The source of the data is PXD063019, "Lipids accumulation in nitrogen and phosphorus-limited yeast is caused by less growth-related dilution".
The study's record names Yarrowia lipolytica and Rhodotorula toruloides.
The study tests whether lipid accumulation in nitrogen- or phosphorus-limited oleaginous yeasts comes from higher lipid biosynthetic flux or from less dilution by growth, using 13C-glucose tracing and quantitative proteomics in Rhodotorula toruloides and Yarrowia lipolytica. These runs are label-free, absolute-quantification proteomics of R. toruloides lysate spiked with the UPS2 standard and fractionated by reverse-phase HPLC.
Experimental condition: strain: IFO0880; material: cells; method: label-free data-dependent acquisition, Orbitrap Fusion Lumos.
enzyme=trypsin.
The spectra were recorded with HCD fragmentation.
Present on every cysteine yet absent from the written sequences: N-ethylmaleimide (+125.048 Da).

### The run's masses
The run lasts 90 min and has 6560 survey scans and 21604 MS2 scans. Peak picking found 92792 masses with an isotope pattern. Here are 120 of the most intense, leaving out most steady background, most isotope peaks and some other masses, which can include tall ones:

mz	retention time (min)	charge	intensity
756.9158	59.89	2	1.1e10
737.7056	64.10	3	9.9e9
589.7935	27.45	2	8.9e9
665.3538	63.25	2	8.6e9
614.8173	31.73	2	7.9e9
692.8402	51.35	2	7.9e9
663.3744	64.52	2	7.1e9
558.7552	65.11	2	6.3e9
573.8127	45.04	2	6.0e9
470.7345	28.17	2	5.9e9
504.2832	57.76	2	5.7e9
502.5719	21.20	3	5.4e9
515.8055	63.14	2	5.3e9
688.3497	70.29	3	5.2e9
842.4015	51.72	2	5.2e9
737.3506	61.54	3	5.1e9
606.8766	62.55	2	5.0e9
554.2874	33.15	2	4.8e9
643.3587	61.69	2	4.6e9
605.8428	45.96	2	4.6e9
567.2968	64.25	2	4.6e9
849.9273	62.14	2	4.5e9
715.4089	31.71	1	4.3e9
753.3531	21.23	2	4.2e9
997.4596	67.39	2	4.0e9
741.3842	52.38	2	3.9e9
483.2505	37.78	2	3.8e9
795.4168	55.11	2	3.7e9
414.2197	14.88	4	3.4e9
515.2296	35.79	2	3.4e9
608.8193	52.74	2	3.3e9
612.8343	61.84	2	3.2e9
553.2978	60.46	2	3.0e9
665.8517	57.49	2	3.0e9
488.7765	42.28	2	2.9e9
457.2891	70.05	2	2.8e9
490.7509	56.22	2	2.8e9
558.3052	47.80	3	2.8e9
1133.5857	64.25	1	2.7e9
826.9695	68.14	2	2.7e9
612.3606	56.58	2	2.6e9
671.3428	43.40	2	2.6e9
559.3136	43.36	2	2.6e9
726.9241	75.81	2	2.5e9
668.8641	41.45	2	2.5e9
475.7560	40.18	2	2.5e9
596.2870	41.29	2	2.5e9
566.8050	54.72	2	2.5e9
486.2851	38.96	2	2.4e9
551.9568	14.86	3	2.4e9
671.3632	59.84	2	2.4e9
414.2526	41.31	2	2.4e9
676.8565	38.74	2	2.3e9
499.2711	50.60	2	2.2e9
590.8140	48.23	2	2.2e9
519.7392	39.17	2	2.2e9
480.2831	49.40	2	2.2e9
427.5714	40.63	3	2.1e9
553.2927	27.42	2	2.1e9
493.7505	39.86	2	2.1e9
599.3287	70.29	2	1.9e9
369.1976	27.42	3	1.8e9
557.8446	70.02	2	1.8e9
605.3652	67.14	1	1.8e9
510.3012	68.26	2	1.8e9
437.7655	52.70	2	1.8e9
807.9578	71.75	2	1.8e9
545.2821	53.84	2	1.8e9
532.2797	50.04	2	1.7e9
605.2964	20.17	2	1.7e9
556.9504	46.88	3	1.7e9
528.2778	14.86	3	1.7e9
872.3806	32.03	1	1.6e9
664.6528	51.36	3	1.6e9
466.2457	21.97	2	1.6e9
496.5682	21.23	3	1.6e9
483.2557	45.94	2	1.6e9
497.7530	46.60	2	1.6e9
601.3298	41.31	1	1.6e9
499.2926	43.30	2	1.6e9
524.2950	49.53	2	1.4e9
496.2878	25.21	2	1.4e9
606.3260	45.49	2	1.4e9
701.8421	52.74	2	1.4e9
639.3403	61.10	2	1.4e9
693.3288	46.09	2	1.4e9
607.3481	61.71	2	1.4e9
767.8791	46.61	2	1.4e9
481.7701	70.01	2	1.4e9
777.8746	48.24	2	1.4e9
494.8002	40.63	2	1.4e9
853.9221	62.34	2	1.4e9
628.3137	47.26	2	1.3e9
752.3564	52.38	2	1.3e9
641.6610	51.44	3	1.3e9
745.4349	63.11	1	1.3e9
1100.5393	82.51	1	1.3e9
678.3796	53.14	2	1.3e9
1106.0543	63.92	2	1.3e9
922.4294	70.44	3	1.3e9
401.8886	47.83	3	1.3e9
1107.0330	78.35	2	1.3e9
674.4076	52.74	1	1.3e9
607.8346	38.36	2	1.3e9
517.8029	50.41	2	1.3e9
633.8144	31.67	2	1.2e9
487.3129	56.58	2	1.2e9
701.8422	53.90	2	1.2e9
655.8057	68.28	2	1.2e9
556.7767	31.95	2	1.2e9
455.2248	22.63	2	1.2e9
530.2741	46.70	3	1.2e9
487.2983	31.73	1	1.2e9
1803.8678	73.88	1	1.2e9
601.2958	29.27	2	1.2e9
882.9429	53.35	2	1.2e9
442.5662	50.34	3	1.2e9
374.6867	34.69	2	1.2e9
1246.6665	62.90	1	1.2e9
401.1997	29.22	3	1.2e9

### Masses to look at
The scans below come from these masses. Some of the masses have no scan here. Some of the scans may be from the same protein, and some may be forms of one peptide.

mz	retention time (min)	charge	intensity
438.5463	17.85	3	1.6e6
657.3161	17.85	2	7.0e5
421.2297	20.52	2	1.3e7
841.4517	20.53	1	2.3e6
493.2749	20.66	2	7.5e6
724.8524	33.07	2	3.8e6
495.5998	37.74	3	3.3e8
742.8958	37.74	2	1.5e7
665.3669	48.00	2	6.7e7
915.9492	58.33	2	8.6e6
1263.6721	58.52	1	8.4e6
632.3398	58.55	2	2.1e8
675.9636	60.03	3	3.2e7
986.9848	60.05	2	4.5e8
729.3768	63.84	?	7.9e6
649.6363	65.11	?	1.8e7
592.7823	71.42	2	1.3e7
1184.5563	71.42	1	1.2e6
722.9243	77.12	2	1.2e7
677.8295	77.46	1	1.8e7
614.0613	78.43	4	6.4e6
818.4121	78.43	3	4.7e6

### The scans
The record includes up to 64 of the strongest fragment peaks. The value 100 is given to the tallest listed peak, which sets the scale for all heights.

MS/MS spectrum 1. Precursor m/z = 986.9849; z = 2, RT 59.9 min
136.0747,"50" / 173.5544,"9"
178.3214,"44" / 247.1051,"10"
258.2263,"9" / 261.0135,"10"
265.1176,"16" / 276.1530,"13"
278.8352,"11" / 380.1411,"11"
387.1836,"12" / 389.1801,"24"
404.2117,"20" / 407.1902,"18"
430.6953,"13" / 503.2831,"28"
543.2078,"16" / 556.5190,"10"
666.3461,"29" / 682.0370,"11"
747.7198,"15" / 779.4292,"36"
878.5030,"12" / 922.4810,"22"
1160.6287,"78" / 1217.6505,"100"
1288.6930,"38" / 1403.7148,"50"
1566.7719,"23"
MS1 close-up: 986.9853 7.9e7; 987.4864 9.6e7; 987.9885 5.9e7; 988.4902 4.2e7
Sequence: AAYTYDAGPNAVLYVQEK (confidence 0.99)
Source protein: Diphosphomevalonate decarboxylase (FGENESH: predicted gene_2.5, A0A0K3C915)
Annotated peaks:
136.0747: immonium Y
247.1051: int. YT-H2O
265.1176: int. YT
276.1530: y2
387.1836: y3-NH3
389.1801: b4-H2O
404.2117: y3
407.1902: b4
503.2831: y4
543.2078: int. YTYD
666.3461: y5
779.4292: y6
878.5030: y7
1160.6287: y10
1217.6505: y11
1288.6930: y12
1403.7148: y13
1566.7719: y14

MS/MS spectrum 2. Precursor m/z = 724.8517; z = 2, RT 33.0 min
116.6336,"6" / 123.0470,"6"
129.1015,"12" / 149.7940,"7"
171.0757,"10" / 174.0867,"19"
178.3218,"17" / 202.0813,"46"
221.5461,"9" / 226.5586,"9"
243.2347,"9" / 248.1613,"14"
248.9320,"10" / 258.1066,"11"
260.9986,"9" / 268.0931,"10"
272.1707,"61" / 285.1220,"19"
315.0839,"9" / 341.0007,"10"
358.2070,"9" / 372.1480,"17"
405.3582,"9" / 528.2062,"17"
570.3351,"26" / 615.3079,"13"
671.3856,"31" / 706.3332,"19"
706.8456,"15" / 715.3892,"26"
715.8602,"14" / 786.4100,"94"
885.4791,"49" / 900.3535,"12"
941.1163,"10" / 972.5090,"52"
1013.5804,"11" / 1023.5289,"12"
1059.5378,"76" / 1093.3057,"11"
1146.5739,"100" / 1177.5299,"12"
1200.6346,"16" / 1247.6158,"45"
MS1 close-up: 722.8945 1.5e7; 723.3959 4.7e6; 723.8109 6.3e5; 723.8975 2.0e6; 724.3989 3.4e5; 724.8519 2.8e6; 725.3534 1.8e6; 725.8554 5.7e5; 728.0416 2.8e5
Sequence: NSTSSSVDTANIPR (confidence 0.99)
Source protein: BY PROTMAP: gi|472581720|gb|EMS19443.1| TBC domain protein, Rab GTPase activator [Rhodosporidium toruloides NP11] gi|647398316|emb|CDR42109.1| RHTO0S06e09934g1_1 [Rhodosporidium toruloides] (FGENESH: predicted gene_3.575, A0A0K3CBJ9)
Annotated peaks:
174.0867: a2
202.0813: b2
272.1707: y2
285.1220: b3-H2O
372.1480: b4-H2O
570.3351: y5
615.3079: y12-H2O++
671.3856: y6
786.4100: y7
885.4791: y8
972.5090: y9
1059.5378: y10
1146.5739: y11
1177.5299: b12
1247.6158: y12

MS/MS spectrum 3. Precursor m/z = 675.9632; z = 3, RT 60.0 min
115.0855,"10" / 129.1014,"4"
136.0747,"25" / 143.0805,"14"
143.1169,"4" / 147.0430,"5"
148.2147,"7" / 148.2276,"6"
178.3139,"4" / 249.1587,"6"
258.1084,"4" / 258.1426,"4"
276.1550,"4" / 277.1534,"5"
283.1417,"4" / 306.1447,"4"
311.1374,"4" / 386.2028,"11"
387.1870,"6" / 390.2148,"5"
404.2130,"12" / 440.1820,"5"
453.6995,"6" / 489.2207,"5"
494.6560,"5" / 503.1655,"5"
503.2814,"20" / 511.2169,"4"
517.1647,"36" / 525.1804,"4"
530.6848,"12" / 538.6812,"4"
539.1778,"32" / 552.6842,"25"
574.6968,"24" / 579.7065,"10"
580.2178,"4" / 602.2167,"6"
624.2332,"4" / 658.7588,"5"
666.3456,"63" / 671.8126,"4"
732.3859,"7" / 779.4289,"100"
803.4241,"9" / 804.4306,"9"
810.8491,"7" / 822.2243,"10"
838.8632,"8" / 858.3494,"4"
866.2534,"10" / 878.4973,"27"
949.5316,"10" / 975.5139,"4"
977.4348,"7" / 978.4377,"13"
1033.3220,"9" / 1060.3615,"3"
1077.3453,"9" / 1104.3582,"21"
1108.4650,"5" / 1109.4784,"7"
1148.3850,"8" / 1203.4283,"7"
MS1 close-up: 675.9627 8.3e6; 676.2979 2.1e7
Against scan 1, the neutral mass is about 52.91 Da heavier. The peaks in common include scan 1's y2, y3, y4, y5, y6 and y7.
Sequence: AAYTYDAGPNAVLYVQEK + an iron(III) ion in place of three protons (+52.911 Da) (site open) (confidence 0.90)
Source protein: Diphosphomevalonate decarboxylase (FGENESH: predicted gene_2.5, A0A0K3C915)
Annotated peaks:
115.0855: a2
129.1014: y1-H2O
136.0747: immonium Y
143.0805: b2
249.1587: int. LY-CO
258.1084: int. QE
258.1426: y2-H2O
276.1550: y2
277.1534: int. LY
283.1417: int. PNA
306.1447: b3
386.2028: y3-H2O
387.1870: y3-NH3
390.2148: y6++
404.2130: y3
503.2814: y4
666.3456: y5
779.4289: y6
866.2534: b8
878.4973: y7
949.5316: y8
1077.3453: b10
1148.3850: b11

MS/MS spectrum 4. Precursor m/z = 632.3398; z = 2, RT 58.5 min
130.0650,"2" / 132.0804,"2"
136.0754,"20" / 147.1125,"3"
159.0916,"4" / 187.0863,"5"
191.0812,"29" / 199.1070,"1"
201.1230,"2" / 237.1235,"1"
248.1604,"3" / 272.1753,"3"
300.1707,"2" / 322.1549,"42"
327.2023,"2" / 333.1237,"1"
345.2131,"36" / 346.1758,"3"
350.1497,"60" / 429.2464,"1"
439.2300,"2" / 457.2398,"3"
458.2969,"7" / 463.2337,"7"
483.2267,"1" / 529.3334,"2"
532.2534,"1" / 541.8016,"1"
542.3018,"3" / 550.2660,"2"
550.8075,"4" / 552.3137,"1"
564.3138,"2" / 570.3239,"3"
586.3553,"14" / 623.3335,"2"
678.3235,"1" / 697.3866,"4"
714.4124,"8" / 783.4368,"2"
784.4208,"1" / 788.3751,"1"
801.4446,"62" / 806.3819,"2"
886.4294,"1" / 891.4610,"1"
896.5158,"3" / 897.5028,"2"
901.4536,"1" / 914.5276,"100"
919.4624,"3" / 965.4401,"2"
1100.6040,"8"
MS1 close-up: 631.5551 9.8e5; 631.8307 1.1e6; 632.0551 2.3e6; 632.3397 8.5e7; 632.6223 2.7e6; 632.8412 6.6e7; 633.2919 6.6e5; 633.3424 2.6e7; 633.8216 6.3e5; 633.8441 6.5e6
Sequence: YWLSQGALPTK (confidence 0.99)
Source protein: Ribosomal protein S16-domain containing protein (FGENESH: predicted gene_13.244, A0A0K3CNJ8)
Annotated peaks:
136.0754: immonium Y
147.1125: y1
159.0916: immonium W
199.1070: int. PT
201.1230: int. LS
248.1604: y2
272.1753: int. WL-CO
300.1707: int. WL
322.1549: a2
327.2023: y3-H2O
345.2131: y3
350.1497: b2
458.2969: y4
463.2337: b3
529.3334: y5
532.2534: b4-H2O
541.8016: y10-H2O++
550.2660: b4
550.8075: y10++
586.3553: y6
623.3335: parent-H2O++
678.3235: b5
697.3866: y7-NH3
714.4124: y7
783.4368: y8-H2O
784.4208: y8-NH3
788.3751: b7-H2O
801.4446: y8
806.3819: b7
896.5158: y9-H2O
897.5028: y9-NH3
901.4536: b8-H2O
914.5276: y9
919.4624: b8
1100.6040: y10

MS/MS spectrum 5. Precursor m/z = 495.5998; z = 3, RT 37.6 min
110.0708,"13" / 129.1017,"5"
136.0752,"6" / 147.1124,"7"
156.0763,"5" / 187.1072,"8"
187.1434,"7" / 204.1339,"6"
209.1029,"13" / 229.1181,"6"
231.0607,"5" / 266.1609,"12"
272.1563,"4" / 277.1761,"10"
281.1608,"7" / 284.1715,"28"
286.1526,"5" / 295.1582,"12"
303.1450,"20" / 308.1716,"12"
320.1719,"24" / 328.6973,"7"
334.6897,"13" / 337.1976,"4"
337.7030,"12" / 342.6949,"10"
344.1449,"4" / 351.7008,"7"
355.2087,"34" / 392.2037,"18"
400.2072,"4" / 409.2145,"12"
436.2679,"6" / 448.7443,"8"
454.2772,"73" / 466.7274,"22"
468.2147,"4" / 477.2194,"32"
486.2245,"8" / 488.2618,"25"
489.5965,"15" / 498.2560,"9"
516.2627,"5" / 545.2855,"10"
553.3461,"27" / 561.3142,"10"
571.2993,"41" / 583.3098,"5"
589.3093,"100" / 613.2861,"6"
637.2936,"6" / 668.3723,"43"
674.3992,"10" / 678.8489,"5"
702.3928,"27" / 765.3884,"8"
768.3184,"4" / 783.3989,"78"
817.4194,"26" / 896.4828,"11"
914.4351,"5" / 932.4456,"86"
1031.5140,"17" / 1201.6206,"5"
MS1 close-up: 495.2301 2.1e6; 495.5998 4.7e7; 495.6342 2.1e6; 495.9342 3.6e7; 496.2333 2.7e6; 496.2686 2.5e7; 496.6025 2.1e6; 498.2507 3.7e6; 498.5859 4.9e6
Sequence: YRPATLDDVVAHK (confidence 0.99)
Source protein: Replication factor C subunit 3 (FGENESH: predicted gene_5.155, A0A0K3CAH1)
Annotated peaks:
110.0708: immonium H
129.1017: y1-H2O
136.0752: immonium Y
147.1124: y1
209.1029: int. AH
229.1181: int. LD
231.0607: int. DD
266.1609: y2-H2O
277.1761: y5++
284.1715: y2
286.1526: b5-H2O++
295.1582: b5++
303.1450: b2-NH3
308.1716: int. VAH
320.1719: b2
334.6897: y6++
337.1976: y3-H2O
342.6949: b6-H2O++
344.1449: int. LDD
351.7008: b6++
355.2087: y3
392.2037: y7++
400.2072: b7-H2O++
409.2145: b7++
436.2679: y4-H2O
448.7443: y8++
454.2772: y4
466.7274: b8++
488.2618: b4
489.5965: parent-H2O+++
498.2560: int. PATLD
516.2627: b9++
553.3461: y5
561.3142: a5
571.2993: b5-H2O
583.3098: y11++
589.3093: b5
613.2861: int. PATLDD
668.3723: y6
674.3992: a6
702.3928: b6
765.3884: y7-H2O
783.3989: y7
817.4194: b7
896.4828: y8
914.4351: b8-H2O
932.4456: b8
1031.5140: b9
1201.6206: b11

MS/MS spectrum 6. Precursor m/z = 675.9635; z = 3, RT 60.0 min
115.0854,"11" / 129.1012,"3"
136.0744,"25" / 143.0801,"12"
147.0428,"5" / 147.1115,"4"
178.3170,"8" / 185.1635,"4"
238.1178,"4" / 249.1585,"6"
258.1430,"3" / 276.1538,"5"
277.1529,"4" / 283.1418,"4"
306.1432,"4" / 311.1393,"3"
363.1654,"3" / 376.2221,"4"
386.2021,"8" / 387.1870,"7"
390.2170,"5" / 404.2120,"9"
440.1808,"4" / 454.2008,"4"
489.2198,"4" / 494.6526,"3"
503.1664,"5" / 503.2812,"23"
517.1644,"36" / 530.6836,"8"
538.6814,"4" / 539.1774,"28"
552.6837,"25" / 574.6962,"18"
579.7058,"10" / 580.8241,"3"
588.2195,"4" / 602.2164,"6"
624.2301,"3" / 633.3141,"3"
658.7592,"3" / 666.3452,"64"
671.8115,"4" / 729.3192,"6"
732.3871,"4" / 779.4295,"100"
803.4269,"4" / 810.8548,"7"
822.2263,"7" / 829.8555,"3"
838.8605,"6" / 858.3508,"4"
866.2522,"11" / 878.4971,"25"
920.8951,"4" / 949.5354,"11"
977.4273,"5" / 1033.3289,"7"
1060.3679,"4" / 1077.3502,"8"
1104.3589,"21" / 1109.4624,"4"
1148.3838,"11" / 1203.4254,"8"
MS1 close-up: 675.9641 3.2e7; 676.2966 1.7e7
Same precursor as scan 3 and at about the same time. Shared peaks include that scan's y2, y3, y4, y5, y6, y6++, y7 and y8.
Sequence: AAYTYDAGPNAVLYVQEK and an iron(III) ion in place of three protons (+52.911 Da), position not fixed by the fragments (confidence 0.90)
Source protein: Diphosphomevalonate decarboxylase (FGENESH: predicted gene_2.5, A0A0K3C915)
Annotated peaks:
115.0854: a2
129.1012: y1-H2O
136.0744: immonium Y
143.0801: b2
147.1115: y1
249.1585: int. LY-CO
258.1430: y2-H2O
276.1538: y2
277.1529: int. LY
283.1418: int. PNA
306.1432: b3
376.2221: int. VLY
386.2021: y3-H2O
387.1870: y3-NH3
390.2170: y6++
404.2120: y3
503.2812: y4
580.8241: y10++
666.3452: y5
779.4295: y6
866.2522: b8
878.4971: y7
949.5354: y8
1077.3502: b10
1148.3838: b11

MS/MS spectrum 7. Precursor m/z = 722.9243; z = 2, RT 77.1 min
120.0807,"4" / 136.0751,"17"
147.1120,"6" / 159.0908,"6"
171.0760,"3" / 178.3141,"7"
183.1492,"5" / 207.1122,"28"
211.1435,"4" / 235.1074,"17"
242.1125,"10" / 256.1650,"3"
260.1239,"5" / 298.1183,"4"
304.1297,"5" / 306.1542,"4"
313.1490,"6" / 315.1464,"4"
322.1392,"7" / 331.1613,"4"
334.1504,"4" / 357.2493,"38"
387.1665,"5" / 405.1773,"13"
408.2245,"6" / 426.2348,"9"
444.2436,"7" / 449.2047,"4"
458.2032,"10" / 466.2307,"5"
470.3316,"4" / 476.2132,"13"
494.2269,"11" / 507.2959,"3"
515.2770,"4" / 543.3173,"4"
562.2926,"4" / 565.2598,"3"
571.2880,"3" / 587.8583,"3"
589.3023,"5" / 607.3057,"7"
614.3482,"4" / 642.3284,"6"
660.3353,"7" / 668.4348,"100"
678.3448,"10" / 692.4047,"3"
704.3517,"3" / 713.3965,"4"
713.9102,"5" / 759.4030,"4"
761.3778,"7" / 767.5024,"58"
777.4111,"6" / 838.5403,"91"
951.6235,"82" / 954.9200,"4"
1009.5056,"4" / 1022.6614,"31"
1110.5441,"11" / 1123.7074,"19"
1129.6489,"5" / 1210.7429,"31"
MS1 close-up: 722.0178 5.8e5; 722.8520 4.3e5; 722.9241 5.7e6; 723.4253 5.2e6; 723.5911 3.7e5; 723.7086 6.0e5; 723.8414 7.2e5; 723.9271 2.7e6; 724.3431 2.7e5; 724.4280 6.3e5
Sequence: AYSTALAVPTLPIK (confidence 0.99)
Source protein: 3'-5' exonuclease domain-containing protein (FGENESH: predicted gene_2.234, A0A0K3C696)
Annotated peaks:
136.0751: immonium Y
147.1120: y1
183.1492: int. LP-CO
207.1122: a2
211.1435: int. LP
235.1074: b2
242.1125: int. STA-H2O
256.1650: int. ALA
260.1239: int. STA
304.1297: b3-H2O
322.1392: b3
357.2493: y3
405.1773: b4-H2O
466.2307: a5
470.3316: y4
476.2132: b5-H2O
494.2269: b5
589.3023: b6-H2O
607.3057: b6
660.3353: b7-H2O
668.4348: y6
678.3448: b7
713.9102: parent-H2O++
759.4030: b8-H2O
767.5024: y7
777.4111: b8
838.5403: y8
951.6235: y9
1022.6614: y10
1123.7074: y11
1210.7429: y12

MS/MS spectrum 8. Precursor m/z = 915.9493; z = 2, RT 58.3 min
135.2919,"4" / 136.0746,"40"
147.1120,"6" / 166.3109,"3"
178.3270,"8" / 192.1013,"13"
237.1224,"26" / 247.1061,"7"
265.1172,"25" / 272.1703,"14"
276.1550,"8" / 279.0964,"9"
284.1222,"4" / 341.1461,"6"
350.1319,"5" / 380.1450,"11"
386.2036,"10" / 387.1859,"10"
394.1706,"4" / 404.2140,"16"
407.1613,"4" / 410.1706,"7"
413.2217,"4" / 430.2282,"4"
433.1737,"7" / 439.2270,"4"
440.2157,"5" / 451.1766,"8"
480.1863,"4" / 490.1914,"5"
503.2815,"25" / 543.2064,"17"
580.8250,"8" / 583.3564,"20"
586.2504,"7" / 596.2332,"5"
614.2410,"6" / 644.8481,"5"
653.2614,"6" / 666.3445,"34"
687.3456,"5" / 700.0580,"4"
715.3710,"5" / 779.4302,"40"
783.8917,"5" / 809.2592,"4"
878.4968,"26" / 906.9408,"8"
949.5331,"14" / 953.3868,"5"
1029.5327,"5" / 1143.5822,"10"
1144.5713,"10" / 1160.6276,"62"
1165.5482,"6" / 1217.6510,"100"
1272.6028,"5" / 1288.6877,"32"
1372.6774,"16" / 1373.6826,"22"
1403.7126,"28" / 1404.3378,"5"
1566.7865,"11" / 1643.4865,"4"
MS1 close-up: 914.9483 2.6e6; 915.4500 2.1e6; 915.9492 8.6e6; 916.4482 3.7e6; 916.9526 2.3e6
Relative to scan 1, the neutral mass is about 142.07 Da lighter. Recurring here: that scan's y5, y6, y7, y10, y11, y12, y13 and y14. Shifted by that mass: that scan's b4 to 265.1172 (b2 here).
Sequence: YTYDAGPNAVLYVQEK (confidence 0.99)
Source protein: Diphosphomevalonate decarboxylase (FGENESH: predicted gene_2.5, A0A0K3C915)
Annotated peaks:
136.0746: immonium Y
147.1120: y1
237.1224: a2
247.1061: b2-H2O
265.1172: b2
276.1550: y2
279.0964: int. YD
341.1461: int. DAGP
350.1319: int. YDA
380.1450: int. TYD
386.2036: y3-H2O
387.1859: y3-NH3
404.2140: y3
410.1706: b3-H2O
503.2815: y4
543.2064: b4
586.2504: a5
596.2332: b5-H2O
614.2410: b5
644.8481: y12++
653.2614: b6-H2O
666.3445: y5
779.4302: y6
783.8917: y14++
878.4968: y7
906.9408: parent-H2O++
949.5331: y8
1160.6276: y10
1165.5482: b11
1217.6510: y11
1288.6877: y12
1403.7126: y13
1566.7865: y14

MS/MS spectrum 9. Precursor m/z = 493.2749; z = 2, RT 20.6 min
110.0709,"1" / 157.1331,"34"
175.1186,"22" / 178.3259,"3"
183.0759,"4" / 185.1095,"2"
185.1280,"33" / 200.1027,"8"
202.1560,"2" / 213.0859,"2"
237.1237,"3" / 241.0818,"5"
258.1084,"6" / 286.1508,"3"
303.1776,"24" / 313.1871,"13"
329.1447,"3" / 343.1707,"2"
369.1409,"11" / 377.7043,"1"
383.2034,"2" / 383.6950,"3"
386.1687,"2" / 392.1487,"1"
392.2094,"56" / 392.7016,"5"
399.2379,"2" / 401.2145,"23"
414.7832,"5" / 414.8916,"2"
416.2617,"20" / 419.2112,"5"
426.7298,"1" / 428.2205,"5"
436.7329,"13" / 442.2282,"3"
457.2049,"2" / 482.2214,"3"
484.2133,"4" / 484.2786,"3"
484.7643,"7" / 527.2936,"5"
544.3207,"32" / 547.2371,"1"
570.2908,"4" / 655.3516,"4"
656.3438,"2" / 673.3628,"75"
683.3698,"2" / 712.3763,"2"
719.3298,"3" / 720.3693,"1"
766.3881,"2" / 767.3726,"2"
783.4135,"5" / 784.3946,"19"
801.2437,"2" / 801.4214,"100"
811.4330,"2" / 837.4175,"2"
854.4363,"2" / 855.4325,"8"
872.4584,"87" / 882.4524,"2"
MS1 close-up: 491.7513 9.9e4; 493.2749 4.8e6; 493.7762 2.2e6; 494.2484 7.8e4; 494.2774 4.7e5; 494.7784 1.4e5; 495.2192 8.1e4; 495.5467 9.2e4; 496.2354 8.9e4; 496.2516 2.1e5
Sequence: IAQEQLQR (confidence 0.99)
Source protein: Ribosomal protein S16-domain containing protein (FGENESH: predicted gene_13.244, A0A0K3CNJ8)
Annotated peaks:
157.1331: a2
175.1186: y1
185.1280: b2
200.1027: int. AQ
258.1084: int. QE
286.1508: y2-NH3
303.1776: y2
313.1871: b3
329.1447: int. AQE
386.1687: int. QEQ
392.2094: y6-H2O++
392.7016: y6-NH3++
399.2379: y3-NH3
401.2145: y6++
416.2617: y3
428.2205: y7-NH3++
436.7329: y7++
442.2282: b4
457.2049: int. AQEQ
484.7643: parent-NH3++
527.2936: y4-NH3
544.3207: y4
570.2908: b5
655.3516: y5-H2O
673.3628: y5
683.3698: b6
783.4135: y6-H2O
784.3946: y6-NH3
801.4214: y6
811.4330: b7
855.4325: y7-NH3
872.4584: y7

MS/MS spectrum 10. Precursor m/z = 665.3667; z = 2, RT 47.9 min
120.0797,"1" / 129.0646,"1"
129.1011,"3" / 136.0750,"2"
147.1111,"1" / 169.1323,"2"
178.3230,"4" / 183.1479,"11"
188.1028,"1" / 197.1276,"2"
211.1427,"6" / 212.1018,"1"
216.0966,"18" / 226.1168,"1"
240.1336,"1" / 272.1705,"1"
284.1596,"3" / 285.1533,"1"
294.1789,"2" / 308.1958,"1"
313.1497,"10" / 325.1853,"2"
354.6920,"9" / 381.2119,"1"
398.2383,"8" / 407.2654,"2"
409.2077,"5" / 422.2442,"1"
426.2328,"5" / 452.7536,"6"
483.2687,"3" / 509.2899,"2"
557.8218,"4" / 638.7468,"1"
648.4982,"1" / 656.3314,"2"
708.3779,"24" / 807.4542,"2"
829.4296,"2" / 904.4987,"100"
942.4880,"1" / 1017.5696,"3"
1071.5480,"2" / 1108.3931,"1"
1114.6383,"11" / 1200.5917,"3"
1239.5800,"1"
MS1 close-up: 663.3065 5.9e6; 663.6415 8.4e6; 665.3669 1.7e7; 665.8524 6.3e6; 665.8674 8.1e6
Sequence: TNPLPVPQPNPR (confidence 0.99)
Source protein: Ribosomal protein S16-domain containing protein (FGENESH: predicted gene_13.244, A0A0K3CNJ8)
Annotated peaks:
169.1323: int. PV-CO
183.1479: int. PL-CO
188.1028: a2
197.1276: int. PV
211.1427: int. PL
212.1018: int. NP
216.0966: b2
226.1168: int. PQ
272.1705: y2
285.1533: a3
294.1789: int. PVP
308.1958: int. PLP
313.1497: b3
325.1853: int. NPL
354.6920: y6++
398.2383: a4
407.2654: int. PLPV
409.2077: b4-NH3
426.2328: b4
452.7536: y8++
483.2687: y4
509.2899: y9++
557.8218: y10++
708.3779: y6
807.4542: y7
904.4987: y8
1017.5696: y9
1114.6383: y10

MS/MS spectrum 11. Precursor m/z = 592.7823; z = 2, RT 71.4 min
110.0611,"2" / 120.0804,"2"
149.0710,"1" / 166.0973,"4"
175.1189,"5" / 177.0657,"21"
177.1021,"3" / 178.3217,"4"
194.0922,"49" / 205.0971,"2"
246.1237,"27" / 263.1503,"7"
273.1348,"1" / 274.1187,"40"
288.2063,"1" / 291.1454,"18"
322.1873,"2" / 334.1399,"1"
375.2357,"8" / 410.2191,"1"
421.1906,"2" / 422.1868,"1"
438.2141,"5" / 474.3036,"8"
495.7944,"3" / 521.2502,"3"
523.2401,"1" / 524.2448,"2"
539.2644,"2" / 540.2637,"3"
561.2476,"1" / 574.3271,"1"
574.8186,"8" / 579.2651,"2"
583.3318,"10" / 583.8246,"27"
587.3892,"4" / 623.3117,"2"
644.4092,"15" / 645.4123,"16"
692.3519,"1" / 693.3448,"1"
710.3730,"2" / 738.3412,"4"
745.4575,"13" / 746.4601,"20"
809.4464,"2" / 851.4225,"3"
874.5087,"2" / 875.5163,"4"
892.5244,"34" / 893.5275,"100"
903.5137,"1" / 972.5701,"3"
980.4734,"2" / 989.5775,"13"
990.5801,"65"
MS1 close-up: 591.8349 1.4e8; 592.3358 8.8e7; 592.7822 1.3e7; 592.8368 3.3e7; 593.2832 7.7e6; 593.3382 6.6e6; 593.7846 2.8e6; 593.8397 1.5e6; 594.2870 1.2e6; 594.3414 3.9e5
Sequence: GFEIDVSDFR (confidence 0.90)
Source protein: 3'-5' exonuclease domain-containing protein (FGENESH: predicted gene_2.234, A0A0K3C696)
Annotated peaks:
120.0804: immonium F
175.1189: y1
177.1021: a2
205.0971: b2
322.1873: y2
334.1399: b3
524.2448: y4
623.3117: y5
738.3412: y6
851.4225: y7
980.4734: y8

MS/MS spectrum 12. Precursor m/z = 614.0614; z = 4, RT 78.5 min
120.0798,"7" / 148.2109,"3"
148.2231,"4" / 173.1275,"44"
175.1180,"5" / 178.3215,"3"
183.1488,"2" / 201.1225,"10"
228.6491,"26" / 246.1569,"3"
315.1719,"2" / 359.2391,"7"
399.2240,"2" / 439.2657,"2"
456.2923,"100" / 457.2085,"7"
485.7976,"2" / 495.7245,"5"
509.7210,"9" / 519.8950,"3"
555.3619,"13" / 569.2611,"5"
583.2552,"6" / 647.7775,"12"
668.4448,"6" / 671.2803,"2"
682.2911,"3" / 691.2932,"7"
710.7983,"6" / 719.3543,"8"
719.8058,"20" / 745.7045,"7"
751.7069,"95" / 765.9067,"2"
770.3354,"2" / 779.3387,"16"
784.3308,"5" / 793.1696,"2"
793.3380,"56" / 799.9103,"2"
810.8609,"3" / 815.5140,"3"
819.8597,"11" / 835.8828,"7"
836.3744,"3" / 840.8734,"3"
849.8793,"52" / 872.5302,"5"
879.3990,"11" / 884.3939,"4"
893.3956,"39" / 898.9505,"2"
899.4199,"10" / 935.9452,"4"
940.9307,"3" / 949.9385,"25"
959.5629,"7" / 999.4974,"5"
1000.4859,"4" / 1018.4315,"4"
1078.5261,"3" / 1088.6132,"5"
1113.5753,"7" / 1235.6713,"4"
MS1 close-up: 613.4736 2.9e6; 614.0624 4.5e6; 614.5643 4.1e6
Sequence: SLPPFDHETGHFESGFLVPLAR (confidence 0.99)
Source protein: 3'-5' exonuclease domain-containing protein (FGENESH: predicted gene_2.234, A0A0K3C696)
Annotated peaks:
120.0798: immonium F
173.1275: a2
175.1180: y1
201.1225: b2
228.6491: y4++
246.1569: y2
359.2391: y3
439.2657: y4-NH3
456.2923: y4
457.2085: int. PPFD
555.3619: y5
668.4448: y6
719.3543: y19+++
751.7069: y20+++
765.9067: y14++
810.8609: b15-H2O++
815.5140: y7
819.8597: b15++
872.5302: y8
884.3939: b16-H2O++
893.3956: b16++
898.9505: y16++
940.9307: b17-H2O++
949.9385: b17++
959.5629: y9
1078.5261: y19++
1088.6132: y10
1235.6713: y11

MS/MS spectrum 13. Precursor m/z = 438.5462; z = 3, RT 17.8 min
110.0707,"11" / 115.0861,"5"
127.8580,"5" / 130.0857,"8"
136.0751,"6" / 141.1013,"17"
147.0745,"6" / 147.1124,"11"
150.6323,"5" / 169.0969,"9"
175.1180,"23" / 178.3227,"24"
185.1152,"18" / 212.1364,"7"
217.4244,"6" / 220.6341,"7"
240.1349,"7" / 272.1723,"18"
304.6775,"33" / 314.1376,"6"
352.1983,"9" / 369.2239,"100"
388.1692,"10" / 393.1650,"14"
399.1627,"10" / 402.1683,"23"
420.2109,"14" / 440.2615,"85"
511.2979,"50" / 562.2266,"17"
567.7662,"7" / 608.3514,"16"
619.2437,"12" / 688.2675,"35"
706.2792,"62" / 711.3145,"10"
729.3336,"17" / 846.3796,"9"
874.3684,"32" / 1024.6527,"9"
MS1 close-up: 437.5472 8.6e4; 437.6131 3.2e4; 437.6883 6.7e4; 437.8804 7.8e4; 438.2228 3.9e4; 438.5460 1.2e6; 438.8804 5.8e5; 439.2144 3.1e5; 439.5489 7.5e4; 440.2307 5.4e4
Sequence: SSSHYGSPAAPPR (confidence 0.99)
Source protein: Protein SMG7 (AAT19DRAFT_10346, A0A2T0A0E0)
Annotated peaks:
110.0707: immonium H
136.0751: immonium Y
141.1013: int. PA-CO
147.0745: a2
169.0969: int. PA
175.1180: y1
185.1152: y3++
220.6341: y4++
240.1349: int. PAA
272.1723: y2
304.6775: y6++
352.1983: y3-NH3
369.2239: y3
393.1650: b8-H2O++
399.1627: b4
402.1683: b8++
440.2615: y4
511.2979: y5
562.2266: b5
608.3514: y6
619.2437: b6
688.2675: b7-H2O
706.2792: b7
874.3684: b9

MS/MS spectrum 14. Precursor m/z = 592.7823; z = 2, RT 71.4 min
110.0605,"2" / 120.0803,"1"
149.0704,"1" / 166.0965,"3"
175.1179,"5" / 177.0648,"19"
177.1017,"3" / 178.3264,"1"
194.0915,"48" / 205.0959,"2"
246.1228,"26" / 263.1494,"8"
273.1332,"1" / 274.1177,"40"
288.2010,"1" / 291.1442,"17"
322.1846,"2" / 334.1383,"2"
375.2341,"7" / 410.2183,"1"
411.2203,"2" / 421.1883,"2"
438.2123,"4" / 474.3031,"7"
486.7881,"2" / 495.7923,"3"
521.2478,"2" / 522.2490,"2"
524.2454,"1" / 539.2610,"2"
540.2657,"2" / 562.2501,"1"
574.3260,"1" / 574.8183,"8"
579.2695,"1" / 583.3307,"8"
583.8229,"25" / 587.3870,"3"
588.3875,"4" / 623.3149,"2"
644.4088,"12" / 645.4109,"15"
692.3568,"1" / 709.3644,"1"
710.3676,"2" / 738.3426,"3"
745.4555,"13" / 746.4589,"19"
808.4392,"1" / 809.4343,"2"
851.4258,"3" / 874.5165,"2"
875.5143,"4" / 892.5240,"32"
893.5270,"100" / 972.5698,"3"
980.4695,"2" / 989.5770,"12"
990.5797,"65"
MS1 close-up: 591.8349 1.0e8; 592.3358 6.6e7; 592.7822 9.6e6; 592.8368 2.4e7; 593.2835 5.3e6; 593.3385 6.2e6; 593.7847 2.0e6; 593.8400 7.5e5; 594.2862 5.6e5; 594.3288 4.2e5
Same precursor as scan 11 and at about the same time. Recurring here: scan 11's b3, y1, y2, y4, y5, y6, y7 and y8.
Sequence: GFEIDVSDFR (confidence 0.90)
Source protein: 3'-5' exonuclease domain-containing protein (FGENESH: predicted gene_2.234, A0A0K3C696)
Annotated peaks:
120.0803: immonium F
175.1179: y1
177.1017: a2
205.0959: b2
322.1846: y2
334.1383: b3
524.2454: y4
562.2501: b5
623.3149: y5
738.3426: y6
851.4258: y7
980.4695: y8

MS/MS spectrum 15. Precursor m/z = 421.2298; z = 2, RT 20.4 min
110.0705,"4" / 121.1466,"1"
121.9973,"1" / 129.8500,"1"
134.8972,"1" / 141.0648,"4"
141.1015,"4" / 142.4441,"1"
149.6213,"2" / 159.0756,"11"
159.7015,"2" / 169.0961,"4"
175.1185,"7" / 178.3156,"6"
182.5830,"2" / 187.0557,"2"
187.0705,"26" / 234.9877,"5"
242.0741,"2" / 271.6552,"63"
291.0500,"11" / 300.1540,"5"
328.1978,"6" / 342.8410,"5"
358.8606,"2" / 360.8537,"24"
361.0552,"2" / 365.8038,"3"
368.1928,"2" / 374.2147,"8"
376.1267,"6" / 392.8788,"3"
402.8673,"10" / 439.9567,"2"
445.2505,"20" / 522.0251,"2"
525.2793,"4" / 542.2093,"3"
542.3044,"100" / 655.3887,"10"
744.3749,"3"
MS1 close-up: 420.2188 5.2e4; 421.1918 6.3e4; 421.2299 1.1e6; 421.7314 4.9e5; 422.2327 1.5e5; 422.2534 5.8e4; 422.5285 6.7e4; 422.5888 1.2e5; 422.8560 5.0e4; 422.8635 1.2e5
Sequence: GELPAAQR (confidence 0.90)
Source protein: Ribosomal protein S16-domain containing protein (FGENESH: predicted gene_13.244, A0A0K3CNJ8)
Annotated peaks:
141.1015: int. PA-CO
159.0756: a2
169.0961: int. PA
175.1185: y1
187.0705: b2
271.6552: y5++
300.1540: b3
328.1978: y6++
368.1928: int. PAAQ
374.2147: y3
445.2505: y4
525.2793: y5-NH3
542.3044: y5
655.3887: y6

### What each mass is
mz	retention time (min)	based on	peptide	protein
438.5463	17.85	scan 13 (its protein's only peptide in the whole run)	SSSHYGSPAAPPR	Protein SMG7 (A0A2T0A0E0) (rests on one peptide)
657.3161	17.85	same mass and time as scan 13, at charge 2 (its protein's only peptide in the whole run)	SSSHYGSPAAPPR	Protein SMG7 (A0A2T0A0E0) (rests on one peptide)
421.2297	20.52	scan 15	GELPAAQR	Ribosomal protein S16-domain containing protein (A0A0K3CNJ8)
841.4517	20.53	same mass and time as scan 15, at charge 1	GELPAAQR	Ribosomal protein S16-domain containing protein (A0A0K3CNJ8)
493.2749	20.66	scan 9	IAQEQLQR	Ribosomal protein S16-domain containing protein (A0A0K3CNJ8)
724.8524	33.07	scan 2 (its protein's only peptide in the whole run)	NSTSSSVDTANIPR	BY PROTMAP: gi|472581720|gb|EMS19443.1| TBC domain protein, Rab GTPase activator [Rhodosporidium toruloides NP11] gi|647398316|emb|CDR42109.1| RHTO0S06e09934g1_1 [Rhodosporidium toruloides] (A0A0K3CBJ9) (rests on one peptide)
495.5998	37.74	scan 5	YRPATLDDVVAHK	Replication factor C subunit 3 (A0A0K3CAH1)
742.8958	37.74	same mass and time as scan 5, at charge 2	YRPATLDDVVAHK	Replication factor C subunit 3 (A0A0K3CAH1)
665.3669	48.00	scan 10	TNPLPVPQPNPR	Ribosomal protein S16-domain containing protein (A0A0K3CNJ8)
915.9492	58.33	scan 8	YTYDAGPNAVLYVQEK	Diphosphomevalonate decarboxylase (A0A0K3C915)
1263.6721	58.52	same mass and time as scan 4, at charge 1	YWLSQGALPTK	Ribosomal protein S16-domain containing protein (A0A0K3CNJ8)
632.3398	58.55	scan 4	YWLSQGALPTK	Ribosomal protein S16-domain containing protein (A0A0K3CNJ8)
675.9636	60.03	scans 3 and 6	AAYTYDAGPNAVLYVQEK with an iron(III) ion in place of three protons (+52.911 Da) (unlocalised)	Diphosphomevalonate decarboxylase (A0A0K3C915)
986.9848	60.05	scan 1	AAYTYDAGPNAVLYVQEK	Diphosphomevalonate decarboxylase (A0A0K3C915)
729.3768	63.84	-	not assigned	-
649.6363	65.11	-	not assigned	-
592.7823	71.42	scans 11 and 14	GFEIDVSDFR	3'-5' exonuclease domain-containing protein (A0A0K3C696)
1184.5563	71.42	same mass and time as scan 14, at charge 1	GFEIDVSDFR	3'-5' exonuclease domain-containing protein (A0A0K3C696)
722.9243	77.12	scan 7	AYSTALAVPTLPIK	3'-5' exonuclease domain-containing protein (A0A0K3C696)
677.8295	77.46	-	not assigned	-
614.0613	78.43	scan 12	SLPPFDHETGHFESGFLVPLAR	3'-5' exonuclease domain-containing protein (A0A0K3C696)
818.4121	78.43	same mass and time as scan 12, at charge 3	SLPPFDHETGHFESGFLVPLAR	3'-5' exonuclease domain-containing protein (A0A0K3C696)

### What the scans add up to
- Scans 1, 3, 6 and 8: 2 peptides of Diphosphomevalonate decarboxylase (FGENESH: predicted gene_2.5, A0A0K3C915). These scans cover residues 312-329 of its 412 residues.
- Scans 4, 9, 10 and 15: 4 peptides of Ribosomal protein S16-domain containing protein (FGENESH: predicted gene_13.244, A0A0K3CNJ8). These scans cover residues 93-103, 117-128 and 150-165 of its 165 residues.
- Scans 7, 11, 12 and 14: 3 peptides of 3'-5' exonuclease domain-containing protein (FGENESH: predicted gene_2.234, A0A0K3C696). These scans cover residues 477-498, 504-517 and 937-946 of its 966 residues.